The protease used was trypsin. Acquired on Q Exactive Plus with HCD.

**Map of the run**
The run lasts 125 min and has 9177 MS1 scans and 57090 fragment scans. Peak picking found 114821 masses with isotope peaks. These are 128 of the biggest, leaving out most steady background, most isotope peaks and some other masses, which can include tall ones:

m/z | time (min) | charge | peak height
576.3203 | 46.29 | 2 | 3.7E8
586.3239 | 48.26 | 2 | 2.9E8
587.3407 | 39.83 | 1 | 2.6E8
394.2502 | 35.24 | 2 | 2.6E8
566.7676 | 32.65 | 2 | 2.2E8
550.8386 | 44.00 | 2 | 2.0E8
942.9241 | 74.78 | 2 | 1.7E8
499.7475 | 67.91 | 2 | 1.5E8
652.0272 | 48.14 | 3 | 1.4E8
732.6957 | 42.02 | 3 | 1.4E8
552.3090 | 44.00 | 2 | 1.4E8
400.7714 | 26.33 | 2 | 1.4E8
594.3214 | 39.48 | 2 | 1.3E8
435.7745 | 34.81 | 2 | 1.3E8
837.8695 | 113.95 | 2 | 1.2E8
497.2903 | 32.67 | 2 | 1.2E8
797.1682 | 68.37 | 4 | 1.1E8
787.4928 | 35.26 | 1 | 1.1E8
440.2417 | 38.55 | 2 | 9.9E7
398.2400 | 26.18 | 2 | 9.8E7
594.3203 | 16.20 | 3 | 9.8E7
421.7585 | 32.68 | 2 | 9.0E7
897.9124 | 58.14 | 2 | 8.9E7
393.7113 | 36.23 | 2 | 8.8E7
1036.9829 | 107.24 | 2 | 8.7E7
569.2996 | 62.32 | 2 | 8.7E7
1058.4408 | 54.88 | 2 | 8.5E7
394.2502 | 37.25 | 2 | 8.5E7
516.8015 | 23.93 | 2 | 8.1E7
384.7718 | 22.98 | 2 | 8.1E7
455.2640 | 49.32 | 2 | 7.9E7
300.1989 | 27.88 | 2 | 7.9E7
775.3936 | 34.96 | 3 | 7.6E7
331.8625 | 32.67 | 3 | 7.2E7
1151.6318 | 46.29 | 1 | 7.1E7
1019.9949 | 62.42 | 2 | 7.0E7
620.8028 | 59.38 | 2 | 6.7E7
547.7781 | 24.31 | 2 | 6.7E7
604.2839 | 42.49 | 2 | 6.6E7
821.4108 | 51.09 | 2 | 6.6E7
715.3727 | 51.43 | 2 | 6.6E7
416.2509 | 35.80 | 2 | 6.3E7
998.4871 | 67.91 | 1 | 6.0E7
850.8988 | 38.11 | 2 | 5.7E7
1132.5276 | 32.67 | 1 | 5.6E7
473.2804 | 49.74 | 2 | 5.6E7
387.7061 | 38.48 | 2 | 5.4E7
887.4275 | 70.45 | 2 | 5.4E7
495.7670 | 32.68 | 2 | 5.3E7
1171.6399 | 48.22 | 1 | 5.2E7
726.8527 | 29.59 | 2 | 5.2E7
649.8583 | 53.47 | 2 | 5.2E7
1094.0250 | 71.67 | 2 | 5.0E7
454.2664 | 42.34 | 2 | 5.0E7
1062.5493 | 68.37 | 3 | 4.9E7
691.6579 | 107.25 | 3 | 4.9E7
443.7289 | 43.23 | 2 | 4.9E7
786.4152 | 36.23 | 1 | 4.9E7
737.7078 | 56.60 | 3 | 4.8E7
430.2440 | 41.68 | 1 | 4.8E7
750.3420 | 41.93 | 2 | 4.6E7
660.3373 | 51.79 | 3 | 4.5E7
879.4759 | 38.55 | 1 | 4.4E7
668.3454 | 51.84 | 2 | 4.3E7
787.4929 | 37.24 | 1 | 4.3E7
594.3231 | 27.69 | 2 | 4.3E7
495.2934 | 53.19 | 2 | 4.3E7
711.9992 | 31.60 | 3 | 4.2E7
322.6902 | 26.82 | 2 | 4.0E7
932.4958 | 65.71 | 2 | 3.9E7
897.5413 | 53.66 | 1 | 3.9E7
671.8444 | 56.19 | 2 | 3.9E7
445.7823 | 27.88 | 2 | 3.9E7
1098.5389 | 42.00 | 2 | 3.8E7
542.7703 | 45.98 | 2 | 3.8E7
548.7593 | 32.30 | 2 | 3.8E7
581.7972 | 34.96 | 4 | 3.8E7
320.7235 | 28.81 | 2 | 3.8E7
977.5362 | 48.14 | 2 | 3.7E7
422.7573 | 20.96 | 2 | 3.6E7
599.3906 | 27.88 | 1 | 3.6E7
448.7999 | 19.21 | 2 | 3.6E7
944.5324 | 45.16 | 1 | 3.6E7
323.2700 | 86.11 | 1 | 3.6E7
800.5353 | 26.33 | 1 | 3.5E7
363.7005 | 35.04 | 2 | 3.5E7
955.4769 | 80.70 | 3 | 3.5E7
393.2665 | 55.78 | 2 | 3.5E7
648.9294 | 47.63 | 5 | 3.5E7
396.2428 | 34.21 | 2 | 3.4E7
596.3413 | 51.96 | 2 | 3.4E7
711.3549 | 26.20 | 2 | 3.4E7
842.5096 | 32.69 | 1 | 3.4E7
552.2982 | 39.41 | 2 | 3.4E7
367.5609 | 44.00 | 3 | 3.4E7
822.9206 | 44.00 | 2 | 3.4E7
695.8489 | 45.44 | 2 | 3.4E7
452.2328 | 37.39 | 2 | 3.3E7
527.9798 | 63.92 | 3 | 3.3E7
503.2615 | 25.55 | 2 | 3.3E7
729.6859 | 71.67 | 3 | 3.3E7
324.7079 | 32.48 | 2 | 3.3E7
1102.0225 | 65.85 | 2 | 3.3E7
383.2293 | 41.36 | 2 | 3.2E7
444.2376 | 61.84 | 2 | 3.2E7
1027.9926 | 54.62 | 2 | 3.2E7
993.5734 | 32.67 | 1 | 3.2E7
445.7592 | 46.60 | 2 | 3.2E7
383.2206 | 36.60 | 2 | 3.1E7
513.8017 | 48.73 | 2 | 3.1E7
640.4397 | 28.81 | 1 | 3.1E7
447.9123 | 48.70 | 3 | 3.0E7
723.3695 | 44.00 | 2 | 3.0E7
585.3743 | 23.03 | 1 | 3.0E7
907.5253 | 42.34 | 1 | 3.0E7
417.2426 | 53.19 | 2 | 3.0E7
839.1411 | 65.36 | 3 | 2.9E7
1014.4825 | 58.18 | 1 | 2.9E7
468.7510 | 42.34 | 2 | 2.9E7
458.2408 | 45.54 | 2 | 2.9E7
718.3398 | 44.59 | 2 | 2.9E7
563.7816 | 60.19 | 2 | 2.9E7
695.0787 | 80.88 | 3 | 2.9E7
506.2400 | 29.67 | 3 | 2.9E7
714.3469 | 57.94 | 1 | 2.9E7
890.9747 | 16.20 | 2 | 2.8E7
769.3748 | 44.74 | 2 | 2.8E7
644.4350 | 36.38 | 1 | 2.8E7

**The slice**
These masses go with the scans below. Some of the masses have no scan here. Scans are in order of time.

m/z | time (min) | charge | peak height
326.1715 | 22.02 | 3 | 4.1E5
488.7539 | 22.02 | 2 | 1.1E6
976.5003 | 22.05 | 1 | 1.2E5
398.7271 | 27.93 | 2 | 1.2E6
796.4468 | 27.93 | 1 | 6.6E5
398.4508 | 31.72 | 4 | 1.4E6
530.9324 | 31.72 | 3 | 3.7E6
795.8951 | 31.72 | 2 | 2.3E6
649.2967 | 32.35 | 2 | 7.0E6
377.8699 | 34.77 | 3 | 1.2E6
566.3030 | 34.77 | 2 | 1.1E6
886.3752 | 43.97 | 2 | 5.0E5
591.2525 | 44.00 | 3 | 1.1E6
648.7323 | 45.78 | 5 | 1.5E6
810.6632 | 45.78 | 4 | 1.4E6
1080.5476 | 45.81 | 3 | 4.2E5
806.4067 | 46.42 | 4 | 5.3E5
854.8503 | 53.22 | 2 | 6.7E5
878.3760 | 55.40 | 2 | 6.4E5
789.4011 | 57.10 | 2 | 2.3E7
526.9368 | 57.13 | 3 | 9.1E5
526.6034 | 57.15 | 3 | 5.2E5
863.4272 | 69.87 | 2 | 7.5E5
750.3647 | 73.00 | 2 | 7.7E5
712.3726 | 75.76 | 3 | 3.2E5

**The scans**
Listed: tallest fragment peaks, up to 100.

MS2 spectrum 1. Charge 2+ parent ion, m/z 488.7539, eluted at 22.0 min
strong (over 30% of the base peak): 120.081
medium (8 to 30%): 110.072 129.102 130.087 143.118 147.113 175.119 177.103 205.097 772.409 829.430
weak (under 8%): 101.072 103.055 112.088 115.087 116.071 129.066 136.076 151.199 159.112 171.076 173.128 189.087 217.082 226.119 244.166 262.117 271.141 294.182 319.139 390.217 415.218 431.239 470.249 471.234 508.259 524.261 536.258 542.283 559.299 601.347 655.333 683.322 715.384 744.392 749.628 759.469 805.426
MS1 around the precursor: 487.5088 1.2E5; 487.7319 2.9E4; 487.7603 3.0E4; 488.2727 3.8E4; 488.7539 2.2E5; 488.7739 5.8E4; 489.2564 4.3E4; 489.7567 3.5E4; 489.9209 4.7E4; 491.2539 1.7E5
Candidate peptides:
1. FGGGVQHFK (confidence 0.99)
Assigned peaks: 120.081: imm. F, 829.430: y8, 129.102: y1-H2O, 110.072: imm. H, 147.113: y1, 772.409: y7, 205.097: b2, 177.103: a2, 130.087: y1-NH3, 683.322: b7, 294.182: y2, 431.239: y3, 559.299: y4, 715.384: y6, 319.139: b4, 262.117: b3, 101.072: imm. Q, 271.141: internal-GGGV, 655.333: a7, 415.218: y8++

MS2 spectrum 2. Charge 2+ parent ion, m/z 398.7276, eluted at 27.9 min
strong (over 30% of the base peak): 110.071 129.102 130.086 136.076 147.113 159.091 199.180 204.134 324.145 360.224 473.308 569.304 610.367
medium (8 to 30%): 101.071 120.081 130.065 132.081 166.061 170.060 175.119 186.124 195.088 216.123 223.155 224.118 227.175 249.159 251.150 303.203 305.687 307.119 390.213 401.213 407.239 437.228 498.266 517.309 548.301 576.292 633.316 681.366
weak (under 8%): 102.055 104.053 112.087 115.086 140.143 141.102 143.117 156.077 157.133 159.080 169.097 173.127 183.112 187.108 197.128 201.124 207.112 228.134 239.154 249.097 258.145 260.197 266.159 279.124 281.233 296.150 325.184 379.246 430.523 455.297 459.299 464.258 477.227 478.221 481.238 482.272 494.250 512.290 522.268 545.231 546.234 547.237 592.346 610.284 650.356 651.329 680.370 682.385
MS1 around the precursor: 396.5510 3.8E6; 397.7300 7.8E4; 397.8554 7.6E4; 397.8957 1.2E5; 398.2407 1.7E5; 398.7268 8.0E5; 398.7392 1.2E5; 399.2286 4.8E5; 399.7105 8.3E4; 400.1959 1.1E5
Candidate peptides:
1. WHLGVGK (confidence 0.99)
Assigned peaks: 159.091: imm. W, 129.102: y1-H2O, 110.071: imm. H, 473.308: y5, 147.113: y1, 324.145: b2, 204.134: y2, 130.086: y1-NH3, 360.224: y4, 610.367: y6, 305.687: y6++, 186.124: y2-H2O, 251.150: internal-HL, 390.213: parent-NH3++, 437.228: b3, 223.155: internal-HL-CO, 407.239: internal-HLGV, 303.203: y3, 187.108: y2-NH3, 296.150: a2, 494.250: b4

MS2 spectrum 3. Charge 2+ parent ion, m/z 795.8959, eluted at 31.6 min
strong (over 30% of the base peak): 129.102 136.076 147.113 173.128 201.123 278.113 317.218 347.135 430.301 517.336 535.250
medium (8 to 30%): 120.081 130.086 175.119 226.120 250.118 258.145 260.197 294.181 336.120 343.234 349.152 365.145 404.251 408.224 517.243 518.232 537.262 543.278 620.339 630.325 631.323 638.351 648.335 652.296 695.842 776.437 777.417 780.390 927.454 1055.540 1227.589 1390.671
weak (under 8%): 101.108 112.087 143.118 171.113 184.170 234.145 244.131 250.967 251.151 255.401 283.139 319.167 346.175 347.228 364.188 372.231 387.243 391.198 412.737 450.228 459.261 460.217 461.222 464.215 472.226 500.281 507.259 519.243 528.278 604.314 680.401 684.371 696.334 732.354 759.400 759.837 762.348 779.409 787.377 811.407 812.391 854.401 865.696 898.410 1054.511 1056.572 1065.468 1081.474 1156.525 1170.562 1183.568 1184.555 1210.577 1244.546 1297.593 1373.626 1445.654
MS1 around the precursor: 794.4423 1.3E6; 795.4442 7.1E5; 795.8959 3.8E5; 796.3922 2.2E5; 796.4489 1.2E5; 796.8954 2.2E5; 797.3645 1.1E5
Candidate peptides:
1. SIYGDKFKDENFK (confidence 0.99)
Assigned peaks: 173.128: a2, 129.102: y1-H2O, 147.113: y1, 136.076: imm. Y, 201.123: b2, 120.081: imm. F, 1390.671: y11, 927.454: y7, 294.181: y2, 537.262: y4, 130.086: y1-NH3, 518.232: b5-H2O, 336.120: internal-YGD, 1227.589: y10, 780.390: y6, 652.296: y5, 695.842: y11++, 1055.540: y8, 408.224: y3, 391.198: y3-NH3, 1054.511: b9, 1170.562: y9, 787.377: parent-NH3++, 1210.577: y10-NH3, 346.175: b3-H2O, 1297.593: b11, 464.215: internal-YGDK, 1183.568: b10, 244.131: internal-DK, 811.407: b7, 364.188: b3, 1373.626: y11-NH3, 519.243: b9-NH3++, 101.108: imm. K, 528.278: y8++

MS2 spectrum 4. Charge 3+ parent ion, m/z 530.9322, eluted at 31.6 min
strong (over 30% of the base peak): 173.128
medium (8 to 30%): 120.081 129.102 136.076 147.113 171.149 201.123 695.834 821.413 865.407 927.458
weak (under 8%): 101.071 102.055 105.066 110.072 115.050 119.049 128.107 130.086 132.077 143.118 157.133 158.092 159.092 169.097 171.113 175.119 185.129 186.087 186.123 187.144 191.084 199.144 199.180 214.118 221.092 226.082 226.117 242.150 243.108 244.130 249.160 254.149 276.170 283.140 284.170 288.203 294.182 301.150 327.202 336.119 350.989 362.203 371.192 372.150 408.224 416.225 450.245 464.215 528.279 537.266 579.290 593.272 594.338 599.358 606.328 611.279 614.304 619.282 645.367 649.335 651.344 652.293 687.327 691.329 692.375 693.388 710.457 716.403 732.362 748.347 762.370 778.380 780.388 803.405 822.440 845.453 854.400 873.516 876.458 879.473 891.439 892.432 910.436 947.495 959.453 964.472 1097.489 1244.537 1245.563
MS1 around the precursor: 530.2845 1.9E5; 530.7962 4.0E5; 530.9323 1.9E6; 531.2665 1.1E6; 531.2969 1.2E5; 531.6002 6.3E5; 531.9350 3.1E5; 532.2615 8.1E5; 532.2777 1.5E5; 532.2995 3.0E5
The same neutral mass as scan 3, at another charge and at about the same time. Shared peaks include scan 3's y2, y3, y4, y5, y6, y7, y8++ and y11++.
Candidate peptides:
1. SIYGDKFKDENFK (confidence 0.99)
Assigned peaks: 173.128: a2, 136.076: imm. Y, 129.102: y1-H2O, 695.834: y11++, 201.123: b2, 147.113: y1, 927.458: y7, 120.081: imm. F, 130.086: y1-NH3, 780.388: y6, 652.293: y5, 294.182: y2, 537.266: y4, 614.304: y10++, 244.130: internal-DK, 336.119: internal-YGD, 464.215: internal-YGDK, 408.224: y3, 528.279: y8++, 687.327: y11-NH3++, 762.370: y6-H2O, 910.436: y7-NH3, 276.170: y2-H2O, 221.092: internal-YG, 102.055: imm. E, 301.150: internal-GDK

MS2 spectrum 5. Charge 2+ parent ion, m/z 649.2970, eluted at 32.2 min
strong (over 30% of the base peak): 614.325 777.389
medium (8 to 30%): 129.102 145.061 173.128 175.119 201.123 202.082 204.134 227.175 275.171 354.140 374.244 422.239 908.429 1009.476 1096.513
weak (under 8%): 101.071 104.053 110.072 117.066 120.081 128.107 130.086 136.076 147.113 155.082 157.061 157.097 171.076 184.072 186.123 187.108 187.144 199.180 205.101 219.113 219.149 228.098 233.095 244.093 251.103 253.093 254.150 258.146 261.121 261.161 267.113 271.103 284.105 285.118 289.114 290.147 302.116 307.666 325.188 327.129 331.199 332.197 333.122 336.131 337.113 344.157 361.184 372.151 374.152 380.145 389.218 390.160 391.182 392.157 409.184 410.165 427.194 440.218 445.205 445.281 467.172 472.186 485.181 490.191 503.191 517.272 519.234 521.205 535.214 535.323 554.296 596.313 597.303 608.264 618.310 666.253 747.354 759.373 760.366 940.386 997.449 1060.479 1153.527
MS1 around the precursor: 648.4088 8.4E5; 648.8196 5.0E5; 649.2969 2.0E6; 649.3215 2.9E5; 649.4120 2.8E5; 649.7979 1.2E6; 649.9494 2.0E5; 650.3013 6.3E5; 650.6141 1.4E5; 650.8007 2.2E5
Candidate peptides:
1. SGGSTM(+15.99)FPGVADR (confidence 0.65)
2. SGGSTMFP(+15.99)GVADR (confidence 0.35)
The peaks do not settle the modification site.
Assigned peaks, taking the likeliest candidate: 614.325: y6, 908.429: y8, 175.119: y1, 1009.476: y9, 202.082: b3, 1096.513: y10, 145.061: b2, 129.102: internal-GV-CO, 372.151: b5-H2O, 517.272: y5, 361.184: y3, 271.103: b4-H2O, 120.081: imm. F, 117.066: a2, 289.114: b4, 597.303: y6-NH3, 104.053: imm. M, 261.121: a4, 390.160: b5, 307.666: y6++, 596.313: y6-H2O, 157.097: internal-GV, 290.147: y2, 666.253: b7-H2O, 184.072: b3-H2O, 344.157: y3-NH3, 254.150: internal-PGV, 325.188: internal-PGVA, 1153.527: y11, 155.082: internal-PG

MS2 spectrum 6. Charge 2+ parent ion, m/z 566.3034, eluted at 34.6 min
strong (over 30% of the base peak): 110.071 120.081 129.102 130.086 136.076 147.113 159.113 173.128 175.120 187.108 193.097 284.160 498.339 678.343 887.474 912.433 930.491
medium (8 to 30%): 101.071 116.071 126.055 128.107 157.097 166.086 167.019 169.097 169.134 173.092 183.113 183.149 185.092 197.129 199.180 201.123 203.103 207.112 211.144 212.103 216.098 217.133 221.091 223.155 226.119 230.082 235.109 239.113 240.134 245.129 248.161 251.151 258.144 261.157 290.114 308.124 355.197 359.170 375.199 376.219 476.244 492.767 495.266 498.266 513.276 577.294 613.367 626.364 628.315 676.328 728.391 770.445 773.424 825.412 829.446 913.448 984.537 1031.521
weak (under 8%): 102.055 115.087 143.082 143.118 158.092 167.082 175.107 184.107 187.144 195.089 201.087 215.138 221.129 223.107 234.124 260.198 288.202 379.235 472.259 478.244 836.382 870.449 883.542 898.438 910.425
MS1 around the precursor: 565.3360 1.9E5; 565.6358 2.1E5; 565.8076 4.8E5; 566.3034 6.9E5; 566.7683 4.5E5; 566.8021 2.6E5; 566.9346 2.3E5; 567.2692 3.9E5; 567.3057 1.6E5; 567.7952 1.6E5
Candidate peptides:
1. FPNFIHTQK (confidence 0.99)
Assigned peaks: 120.081: imm. F, 110.071: imm. H, 129.102: y1-H2O, 147.113: y1, 130.086: y1-NH3, 887.474: y7, 217.133: a2, 513.276: y4, 773.424: y6, 492.767: y8++, 376.219: y3, 626.364: y5, 359.170: b3, 245.129: b2, 258.144: y2-NH3, 984.537: y8, 101.071: imm. Q, 495.266: y4-H2O, 870.449: y7-NH3, 472.259: internal-PNFI

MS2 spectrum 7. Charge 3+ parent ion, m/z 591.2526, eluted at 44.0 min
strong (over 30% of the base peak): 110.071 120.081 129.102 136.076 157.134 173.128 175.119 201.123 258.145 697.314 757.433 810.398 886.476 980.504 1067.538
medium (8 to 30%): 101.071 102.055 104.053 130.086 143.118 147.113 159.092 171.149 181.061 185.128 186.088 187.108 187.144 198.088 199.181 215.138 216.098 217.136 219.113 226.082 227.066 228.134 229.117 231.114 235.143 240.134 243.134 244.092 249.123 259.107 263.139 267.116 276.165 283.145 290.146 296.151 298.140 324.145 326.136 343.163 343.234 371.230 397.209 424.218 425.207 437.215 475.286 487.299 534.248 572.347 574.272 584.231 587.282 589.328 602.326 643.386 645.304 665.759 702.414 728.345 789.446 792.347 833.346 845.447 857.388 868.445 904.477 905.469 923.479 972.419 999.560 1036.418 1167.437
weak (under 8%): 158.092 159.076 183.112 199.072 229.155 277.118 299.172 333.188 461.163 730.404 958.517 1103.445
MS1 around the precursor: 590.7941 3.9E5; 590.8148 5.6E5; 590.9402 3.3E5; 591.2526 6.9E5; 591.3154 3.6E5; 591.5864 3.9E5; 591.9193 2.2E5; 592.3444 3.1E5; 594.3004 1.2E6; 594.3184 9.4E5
Candidate peptides:
1. QDVVYMDEM(+15.99)AHFDR (confidence 0.99)
Assigned peaks: 136.076: imm. Y, 120.081: imm. F, 175.119: y1, 110.071: imm. H, 574.272: y4, 244.092: b2, 437.215: y3, 645.304: y5, 226.082: b2-H2O, 101.071: a1, 219.113: y3++, 102.055: imm. E, 343.163: b3, 972.419: y8-CH4SO, 728.345: y6-CH4SO, 1036.418: y8, 227.066: b2-NH3, 290.146: y2, 857.388: y7-CH4SO, 792.347: y6, 424.218: b4-H2O, 104.053: imm. M, 216.098: a2, 587.282: b5-H2O, 665.759: y10++, 584.231: y9++, 425.207: b4-NH3, 833.346: b7-H2O, 326.136: b3-NH3, 158.092: y1-NH3

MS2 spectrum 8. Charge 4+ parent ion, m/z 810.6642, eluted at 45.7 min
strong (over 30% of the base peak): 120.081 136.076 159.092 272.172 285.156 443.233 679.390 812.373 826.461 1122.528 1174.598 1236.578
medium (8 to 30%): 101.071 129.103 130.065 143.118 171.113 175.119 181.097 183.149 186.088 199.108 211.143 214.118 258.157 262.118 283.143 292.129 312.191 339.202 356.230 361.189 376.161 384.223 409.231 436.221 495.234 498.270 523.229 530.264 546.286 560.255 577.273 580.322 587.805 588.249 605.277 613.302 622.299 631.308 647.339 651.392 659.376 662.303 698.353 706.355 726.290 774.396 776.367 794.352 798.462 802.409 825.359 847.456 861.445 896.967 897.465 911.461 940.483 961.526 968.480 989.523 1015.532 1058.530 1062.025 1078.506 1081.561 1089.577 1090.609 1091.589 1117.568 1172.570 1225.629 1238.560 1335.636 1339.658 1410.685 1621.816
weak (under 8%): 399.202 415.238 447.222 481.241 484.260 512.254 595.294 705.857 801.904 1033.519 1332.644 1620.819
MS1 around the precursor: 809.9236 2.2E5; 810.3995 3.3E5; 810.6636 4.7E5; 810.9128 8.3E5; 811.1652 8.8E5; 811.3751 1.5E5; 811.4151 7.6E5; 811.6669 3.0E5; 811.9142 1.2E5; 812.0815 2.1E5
Candidate peptides:
1. RTPPAGVFYQGWSATPIANGSLGHDIHHPR (confidence 0.99)
Assigned peaks: 136.076: imm. Y, 826.461: b8, 679.390: b7, 120.081: imm. F, 272.172: y2, 159.092: imm. W, 1174.598: b11, 312.191: internal-TPI, 613.302: y11++, 940.483: y18++, 183.149: internal-PI-CO, 409.231: y3, 989.523: b9, 1117.568: b10, 580.322: b6, 659.376: y5, 861.445: y16++, 292.129: internal-YQ, 897.465: y17++ isotope, 968.480: y8, 175.119: y1, 211.143: internal-PI, 798.462: a8, 896.967: y17++, 1225.629: y11, 1062.025: y20++, 802.409: y15-NH3++, 774.396: y6, 1339.658: y12, 361.189: y9+++, 651.392: a7, 546.286: y4, 101.071: imm. Q, 706.355: y13++ isotope, 911.461: y7, 1081.561: y9, 1410.685: y13, 181.097: internal-TP-H2O, 1621.816: y15 isotope, 171.113: internal-LG, 199.108: internal-TP, 961.526: a9, 258.157: b2, 587.805: b11++, 186.088: internal-QG, 1089.577: a10, 143.118: internal-LG-CO, 705.857: y13++, 801.904: b15-NH3++, 447.222: y12+++, 1620.819: y15, 1033.519: y19++

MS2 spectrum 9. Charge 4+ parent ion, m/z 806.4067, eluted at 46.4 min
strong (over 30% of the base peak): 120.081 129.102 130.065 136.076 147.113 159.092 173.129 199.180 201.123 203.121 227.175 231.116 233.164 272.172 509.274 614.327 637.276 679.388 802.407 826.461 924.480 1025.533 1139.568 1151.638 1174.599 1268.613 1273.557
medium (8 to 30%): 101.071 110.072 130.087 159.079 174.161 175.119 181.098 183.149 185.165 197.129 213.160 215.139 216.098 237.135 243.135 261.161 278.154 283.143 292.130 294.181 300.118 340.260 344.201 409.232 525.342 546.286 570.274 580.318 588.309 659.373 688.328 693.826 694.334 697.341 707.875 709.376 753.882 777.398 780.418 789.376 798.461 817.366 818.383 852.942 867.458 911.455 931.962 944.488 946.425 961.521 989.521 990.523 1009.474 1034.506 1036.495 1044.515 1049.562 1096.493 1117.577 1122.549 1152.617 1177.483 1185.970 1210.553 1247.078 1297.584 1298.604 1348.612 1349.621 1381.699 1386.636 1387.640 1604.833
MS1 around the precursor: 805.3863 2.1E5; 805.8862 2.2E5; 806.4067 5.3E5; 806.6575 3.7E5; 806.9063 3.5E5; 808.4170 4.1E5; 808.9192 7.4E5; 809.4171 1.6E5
Against scan 8, this peptide measures about 17.03 Da lighter. Shared peaks include that scan's b10, b11, y1, y2, y3, y4, y5 and y7. Moved by the same mass, divided by the ion's charge: scan 8's y13++ to 697.341, y16++ to 852.942, y18++ to 931.962.
Candidate peptides:
1. RTPPAGVFYQGWSATPIAN(-17.03)GSLGHDIHHPR (confidence 0.65)
Assigned peaks: 136.076: imm. Y, 120.081: imm. F, 826.461: b8, 272.172: y2, 679.388: b7, 159.092: imm. W, 802.407: y15++, 1174.599: b11, 175.119: y1, 110.072: imm. H, 101.071: imm. Q, 931.962: y18++, 409.232: y3, 688.328: y13-H2O++, 697.341: y13++, 852.942: y16++, 1117.577: b10, 659.373: y5, 990.523: b9 isotope, 989.521: b9, 798.461: a8, 911.455: y7, 961.521: a9, 1044.515: y20-H2O++, 546.286: y4, 580.318: b6, 753.882: y14++

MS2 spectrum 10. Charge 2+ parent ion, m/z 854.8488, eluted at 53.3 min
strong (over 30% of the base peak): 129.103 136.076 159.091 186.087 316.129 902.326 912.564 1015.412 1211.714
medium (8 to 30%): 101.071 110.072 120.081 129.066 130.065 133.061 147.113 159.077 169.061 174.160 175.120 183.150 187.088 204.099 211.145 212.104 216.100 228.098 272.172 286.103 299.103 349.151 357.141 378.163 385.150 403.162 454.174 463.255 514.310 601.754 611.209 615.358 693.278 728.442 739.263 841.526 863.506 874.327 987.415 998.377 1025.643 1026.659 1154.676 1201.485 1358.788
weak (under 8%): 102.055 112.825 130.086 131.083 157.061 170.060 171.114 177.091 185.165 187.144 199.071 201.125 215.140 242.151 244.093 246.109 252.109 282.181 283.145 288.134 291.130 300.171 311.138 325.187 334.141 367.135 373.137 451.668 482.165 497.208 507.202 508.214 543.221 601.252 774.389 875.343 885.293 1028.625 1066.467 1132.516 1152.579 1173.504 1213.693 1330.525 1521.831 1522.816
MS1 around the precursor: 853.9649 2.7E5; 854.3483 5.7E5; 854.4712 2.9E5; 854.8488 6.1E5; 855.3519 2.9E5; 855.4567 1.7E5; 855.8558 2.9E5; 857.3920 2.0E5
Candidate peptides:
1. HNDDEQYIWESDSA (confidence 0.90)
Assigned peaks: 1015.412: b8, 159.091: imm. W, 902.326: b7, 136.076: imm. Y, 739.263: b6, 1201.485: b9, 110.072: imm. H, 987.415: a8, 101.071: imm. Q, 159.077: y2-H2O, 998.377: b8-NH3, 403.162: internal-WES, 874.327: a7, 385.150: internal-WES-H2O, 611.209: b5, 601.754: b9++ isotope, 482.165: b4, 1330.525: b10, 601.252: b9++, 252.109: b2, 508.214: b8++, 1173.504: a9, 102.055: imm. E, 885.293: b7-NH3, 451.668: b7++, 373.137: internal-DEQ, 367.135: b3

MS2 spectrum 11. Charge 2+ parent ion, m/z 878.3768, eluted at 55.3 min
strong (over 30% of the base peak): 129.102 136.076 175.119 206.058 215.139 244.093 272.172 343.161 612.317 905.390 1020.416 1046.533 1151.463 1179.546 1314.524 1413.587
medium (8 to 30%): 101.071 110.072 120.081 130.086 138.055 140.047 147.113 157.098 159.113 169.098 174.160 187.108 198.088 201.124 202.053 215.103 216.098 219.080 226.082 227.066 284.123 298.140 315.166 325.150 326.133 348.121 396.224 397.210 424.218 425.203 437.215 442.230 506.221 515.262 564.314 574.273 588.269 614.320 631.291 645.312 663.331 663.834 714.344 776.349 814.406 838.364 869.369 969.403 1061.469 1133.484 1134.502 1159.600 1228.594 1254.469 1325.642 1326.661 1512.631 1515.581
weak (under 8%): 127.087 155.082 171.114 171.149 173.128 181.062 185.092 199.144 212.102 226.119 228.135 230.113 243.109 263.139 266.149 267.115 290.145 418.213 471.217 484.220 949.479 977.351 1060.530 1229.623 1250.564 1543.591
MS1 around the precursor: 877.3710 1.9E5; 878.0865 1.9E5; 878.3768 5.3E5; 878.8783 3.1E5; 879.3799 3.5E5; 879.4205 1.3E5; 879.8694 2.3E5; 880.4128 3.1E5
Relative to scan 7, this peptide measures about 16.00 Da lighter. The peaks in common include scan 7's b2, b3, y1, y2, y3, y4 and y5. Shifted by that mass: that scan's y6 to 776.349, y8 to 1020.416.
Candidate peptides:
1. QDVVYMDEMAHFDR (confidence 0.99)
Assigned peaks: 1314.524: y10, 343.161: b3, 244.093: b2, 1151.463: y9, 1020.416: y8, 175.119: y1, 1413.587: y11, 136.076: imm. Y, 905.390: y7, 776.349: y6, 110.072: imm. H, 425.203: b4-NH3, 120.081: imm. F, 574.273: y4, 325.150: b3-H2O, 226.082: b2-H2O, 645.312: y5, 326.133: b3-NH3, 437.215: y3, 442.230: b4, 101.071: a1, 424.218: b4-H2O, 227.066: b2-NH3, 215.103: internal-DV, 216.098: a2, 187.108: internal-DV-CO, 588.269: b5-NH3, 315.166: a3, 869.369: parent-H2O++, 199.144: internal-VV, 171.149: internal-VV-CO, 290.145: y2, 263.139: internal-VY

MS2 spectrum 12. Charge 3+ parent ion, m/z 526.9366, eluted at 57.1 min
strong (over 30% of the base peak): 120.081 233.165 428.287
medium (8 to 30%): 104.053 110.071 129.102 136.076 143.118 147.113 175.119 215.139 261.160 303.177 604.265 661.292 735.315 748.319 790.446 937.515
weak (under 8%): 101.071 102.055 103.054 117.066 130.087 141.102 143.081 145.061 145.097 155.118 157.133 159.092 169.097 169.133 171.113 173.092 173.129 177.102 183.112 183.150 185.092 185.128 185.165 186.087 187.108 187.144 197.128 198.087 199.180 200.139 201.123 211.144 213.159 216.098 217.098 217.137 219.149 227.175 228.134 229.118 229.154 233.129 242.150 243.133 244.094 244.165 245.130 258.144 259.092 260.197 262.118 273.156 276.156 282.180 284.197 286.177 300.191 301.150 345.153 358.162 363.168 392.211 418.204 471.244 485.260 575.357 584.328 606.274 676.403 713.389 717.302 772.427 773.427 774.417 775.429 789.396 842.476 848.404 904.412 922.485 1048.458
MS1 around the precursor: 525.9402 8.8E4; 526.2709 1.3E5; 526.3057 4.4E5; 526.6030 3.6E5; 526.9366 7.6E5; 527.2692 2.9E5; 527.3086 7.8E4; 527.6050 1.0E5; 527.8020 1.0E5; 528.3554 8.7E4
Candidate peptides:
1. GLLFVGSGVSGGEDGAR selected as M+1 (confidence 0.50)
2. GILFVGSGVSGGEDGAR selected as M+1 (confidence 0.50)
These differ only by I and L, which have the same mass.
Assigned peaks, taking the likeliest candidate: 120.081: imm. F, 748.319: y8, 143.118: a2, 661.292: y7, 303.177: y3, 175.119: y1, 604.265: y6, 102.055: imm. E, 171.113: b2, 418.204: y4, 284.197: b3, 904.412: y10, 1048.458: y12, 789.396: parent++, 244.094: internal-GGE, 301.150: internal-VGSG

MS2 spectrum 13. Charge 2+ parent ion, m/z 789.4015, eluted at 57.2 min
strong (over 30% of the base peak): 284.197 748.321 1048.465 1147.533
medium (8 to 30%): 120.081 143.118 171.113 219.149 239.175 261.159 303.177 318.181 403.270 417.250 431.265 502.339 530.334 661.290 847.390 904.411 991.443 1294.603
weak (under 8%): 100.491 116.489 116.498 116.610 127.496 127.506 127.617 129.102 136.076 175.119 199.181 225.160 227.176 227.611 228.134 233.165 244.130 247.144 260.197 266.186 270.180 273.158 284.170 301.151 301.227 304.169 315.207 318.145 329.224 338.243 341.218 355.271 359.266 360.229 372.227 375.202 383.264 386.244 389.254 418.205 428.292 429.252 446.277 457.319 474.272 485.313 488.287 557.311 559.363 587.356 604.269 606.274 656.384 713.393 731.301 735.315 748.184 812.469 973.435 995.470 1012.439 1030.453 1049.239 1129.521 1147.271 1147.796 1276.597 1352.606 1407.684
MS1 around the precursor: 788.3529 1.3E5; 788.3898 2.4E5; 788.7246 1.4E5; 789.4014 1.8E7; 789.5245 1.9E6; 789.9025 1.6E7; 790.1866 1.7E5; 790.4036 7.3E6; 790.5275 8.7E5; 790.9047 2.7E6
Candidate peptides:
1. GLLFVGSGVSGGEDGAR (confidence 0.98)
Assigned peaks: 1048.465: y12, 284.197: b3, 1147.533: y13, 748.321: y8, 303.177: y3, 904.411: y10, 431.265: b4, 991.443: y11, 171.113: b2, 1294.603: y14, 120.081: imm. F, 661.290: y7, 403.270: a4, 219.149: internal-FV-CO, 502.339: a5, 261.159: internal-LF, 847.390: y9, 143.118: a2, 530.334: b5, 417.250: internal-LFVG, 233.165: internal-LF-CO, 247.144: internal-FV, 1030.453: y12-H2O, 418.205: y4, 175.119: y1, 604.269: y6, 227.176: internal-LL, 199.181: internal-LL-CO, 360.229: internal-LFV, 1129.521: y13-H2O, 1407.684: y15, 559.363: a6, 301.151: internal-VGSG, 731.301: y8-NH3, 587.356: b6, 812.469: b9-H2O, 713.393: b8-H2O, 266.186: b3-H2O, 1276.597: y14-H2O, 973.435: y11-H2O, 244.130: internal-VGS

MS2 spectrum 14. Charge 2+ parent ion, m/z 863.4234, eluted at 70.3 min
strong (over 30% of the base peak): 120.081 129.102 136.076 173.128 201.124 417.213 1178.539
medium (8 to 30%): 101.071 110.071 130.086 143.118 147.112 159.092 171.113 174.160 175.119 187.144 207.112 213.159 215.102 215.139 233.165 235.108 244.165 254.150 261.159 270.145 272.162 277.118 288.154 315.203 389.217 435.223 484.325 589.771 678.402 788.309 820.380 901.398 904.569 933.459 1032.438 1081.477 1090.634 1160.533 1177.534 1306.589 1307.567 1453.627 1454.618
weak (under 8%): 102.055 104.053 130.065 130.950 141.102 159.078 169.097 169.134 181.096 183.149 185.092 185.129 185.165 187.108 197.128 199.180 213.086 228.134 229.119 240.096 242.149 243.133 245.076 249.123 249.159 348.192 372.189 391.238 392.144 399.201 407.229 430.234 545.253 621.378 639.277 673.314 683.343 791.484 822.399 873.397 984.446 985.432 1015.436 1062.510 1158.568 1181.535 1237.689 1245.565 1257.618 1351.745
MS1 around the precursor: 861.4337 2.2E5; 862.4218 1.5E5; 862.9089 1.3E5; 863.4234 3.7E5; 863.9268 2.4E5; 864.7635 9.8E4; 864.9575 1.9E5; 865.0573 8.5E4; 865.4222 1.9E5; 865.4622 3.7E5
Candidate peptides:
1. SISFIPPDGEFELM(+15.99)K (confidence 0.99)
Assigned peaks: 1178.539: y10, 120.081: imm. F, 417.213: b4-H2O, 201.124: b2, 129.102: y1-H2O, 173.128: a2, 270.145: b3-H2O, 147.112: y1, 288.154: b3, 435.223: b4, 589.771: y10++, 1081.477: y9, 277.118: y2-NH3, 130.086: y1-NH3, 1160.533: y10-H2O, 102.055: imm. E, 984.446: y8, 683.343: y5, 407.229: y3, 104.053: imm. M, 348.192: internal-ISF

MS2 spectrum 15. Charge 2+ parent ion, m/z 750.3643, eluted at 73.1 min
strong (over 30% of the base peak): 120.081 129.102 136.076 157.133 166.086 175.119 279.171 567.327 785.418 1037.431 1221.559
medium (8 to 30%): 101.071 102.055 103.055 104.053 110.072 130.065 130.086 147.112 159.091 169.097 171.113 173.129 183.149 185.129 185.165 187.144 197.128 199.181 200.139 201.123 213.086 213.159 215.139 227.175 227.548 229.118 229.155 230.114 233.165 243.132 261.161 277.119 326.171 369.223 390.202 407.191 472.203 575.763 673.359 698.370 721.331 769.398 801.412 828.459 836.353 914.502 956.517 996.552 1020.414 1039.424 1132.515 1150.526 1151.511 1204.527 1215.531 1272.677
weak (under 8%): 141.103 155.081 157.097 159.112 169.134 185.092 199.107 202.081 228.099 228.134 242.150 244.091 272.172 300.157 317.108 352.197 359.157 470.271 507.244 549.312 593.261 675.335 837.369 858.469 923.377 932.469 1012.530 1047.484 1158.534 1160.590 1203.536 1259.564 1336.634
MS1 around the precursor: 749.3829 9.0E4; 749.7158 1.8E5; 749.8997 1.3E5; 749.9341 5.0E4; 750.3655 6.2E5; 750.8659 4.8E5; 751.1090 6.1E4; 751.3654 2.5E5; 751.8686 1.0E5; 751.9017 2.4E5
Candidate peptides:
1. KYDWQDSNLALF (confidence 0.99)
Assigned peaks: 120.081: imm. F, 1037.431: b8, 136.076: imm. Y, 166.086: y1, 279.171: y2, 1221.559: b10, 159.091: imm. W, 261.161: y2-H2O, 1150.526: b9, 1020.414: b8-NH3, 836.353: b6, 1204.527: b10-NH3, 721.331: b5, 101.071: imm. Q, 407.191: b3, 575.763: b9++, 1132.515: b9-H2O, 923.377: b7, 317.108: internal-DSN, 593.261: b4, 1203.536: b10-H2O

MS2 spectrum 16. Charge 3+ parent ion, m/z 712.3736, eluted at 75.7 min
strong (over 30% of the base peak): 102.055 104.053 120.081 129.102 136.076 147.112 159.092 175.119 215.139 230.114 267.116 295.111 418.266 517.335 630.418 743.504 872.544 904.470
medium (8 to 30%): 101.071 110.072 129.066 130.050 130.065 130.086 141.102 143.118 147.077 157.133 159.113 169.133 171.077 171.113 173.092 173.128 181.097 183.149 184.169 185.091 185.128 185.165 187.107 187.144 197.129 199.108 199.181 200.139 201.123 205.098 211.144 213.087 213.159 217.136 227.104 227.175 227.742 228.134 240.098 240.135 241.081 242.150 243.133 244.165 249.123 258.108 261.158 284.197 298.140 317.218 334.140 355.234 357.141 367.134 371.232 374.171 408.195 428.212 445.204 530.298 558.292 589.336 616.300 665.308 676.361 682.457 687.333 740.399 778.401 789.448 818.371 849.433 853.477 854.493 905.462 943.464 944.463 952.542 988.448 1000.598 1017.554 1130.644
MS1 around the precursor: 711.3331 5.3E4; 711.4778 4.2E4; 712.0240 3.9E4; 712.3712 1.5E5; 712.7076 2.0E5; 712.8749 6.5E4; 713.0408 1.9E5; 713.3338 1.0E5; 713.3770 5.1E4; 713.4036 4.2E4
Candidate peptides:
1. APEFVEM(+15.99)SVEQEILVTGIK (confidence 0.99)
Assigned peaks: 120.081: imm. F, 630.418: y6, 129.102: y1-H2O, 102.055: imm. E, 872.544: y8, 418.266: y4, 147.112: y1, 743.504: y7, 104.053: imm. M, 517.335: y5, 101.071: imm. Q, 201.123: y4-NH3++, 130.086: y1-NH3, 317.218: y3, 1000.598: y9, 374.171: internal-PEF, 988.448: b9-H2O, 141.102: a2, 159.113: y3++, 445.204: b4, 298.140: b3, 371.232: internal-LVTG, 334.140: internal-M(+15.99)SV

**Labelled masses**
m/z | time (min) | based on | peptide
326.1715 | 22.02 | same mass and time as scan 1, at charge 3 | FGGGVQHFK
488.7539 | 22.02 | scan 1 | FGGGVQHFK
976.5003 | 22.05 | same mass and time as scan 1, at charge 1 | FGGGVQHFK
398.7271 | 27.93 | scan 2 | WHLGVGK
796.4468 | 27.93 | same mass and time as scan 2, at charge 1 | WHLGVGK
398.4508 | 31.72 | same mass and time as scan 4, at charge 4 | SIYGDKFKDENFK
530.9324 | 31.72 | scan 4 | SIYGDKFKDENFK
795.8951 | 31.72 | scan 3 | SIYGDKFKDENFK
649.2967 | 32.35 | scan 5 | SGGSTM(+15.99)FPGVADR (site uncertain)
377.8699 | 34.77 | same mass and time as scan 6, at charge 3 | FPNFIHTQK
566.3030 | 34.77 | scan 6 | FPNFIHTQK
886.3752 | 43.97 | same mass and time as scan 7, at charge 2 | QDVVYMDEM(+15.99)AHFDR
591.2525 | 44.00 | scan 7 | QDVVYMDEM(+15.99)AHFDR
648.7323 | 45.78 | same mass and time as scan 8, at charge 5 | RTPPAGVFYQGWSATPIANGSLGHDIHHPR
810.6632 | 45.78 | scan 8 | RTPPAGVFYQGWSATPIANGSLGHDIHHPR
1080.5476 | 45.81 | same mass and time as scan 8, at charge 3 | RTPPAGVFYQGWSATPIANGSLGHDIHHPR
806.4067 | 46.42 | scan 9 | RTPPAGVFYQGWSATPIAN(-17.03)GSLGHDIHHPR (uncertain)
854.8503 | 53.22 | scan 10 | HNDDEQYIWESDSA
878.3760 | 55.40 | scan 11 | QDVVYMDEMAHFDR
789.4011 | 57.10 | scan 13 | GLLFVGSGVSGGEDGAR
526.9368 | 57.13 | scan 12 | GLLFVGSGVSGGEDGAR selected as M+1 (I or L uncertain)
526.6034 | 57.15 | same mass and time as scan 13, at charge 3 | GLLFVGSGVSGGEDGAR
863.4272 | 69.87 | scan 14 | SISFIPPDGEFELM(+15.99)K
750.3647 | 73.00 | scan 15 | KYDWQDSNLALF
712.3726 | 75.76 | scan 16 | APEFVEM(+15.99)SVEQEILVTGIK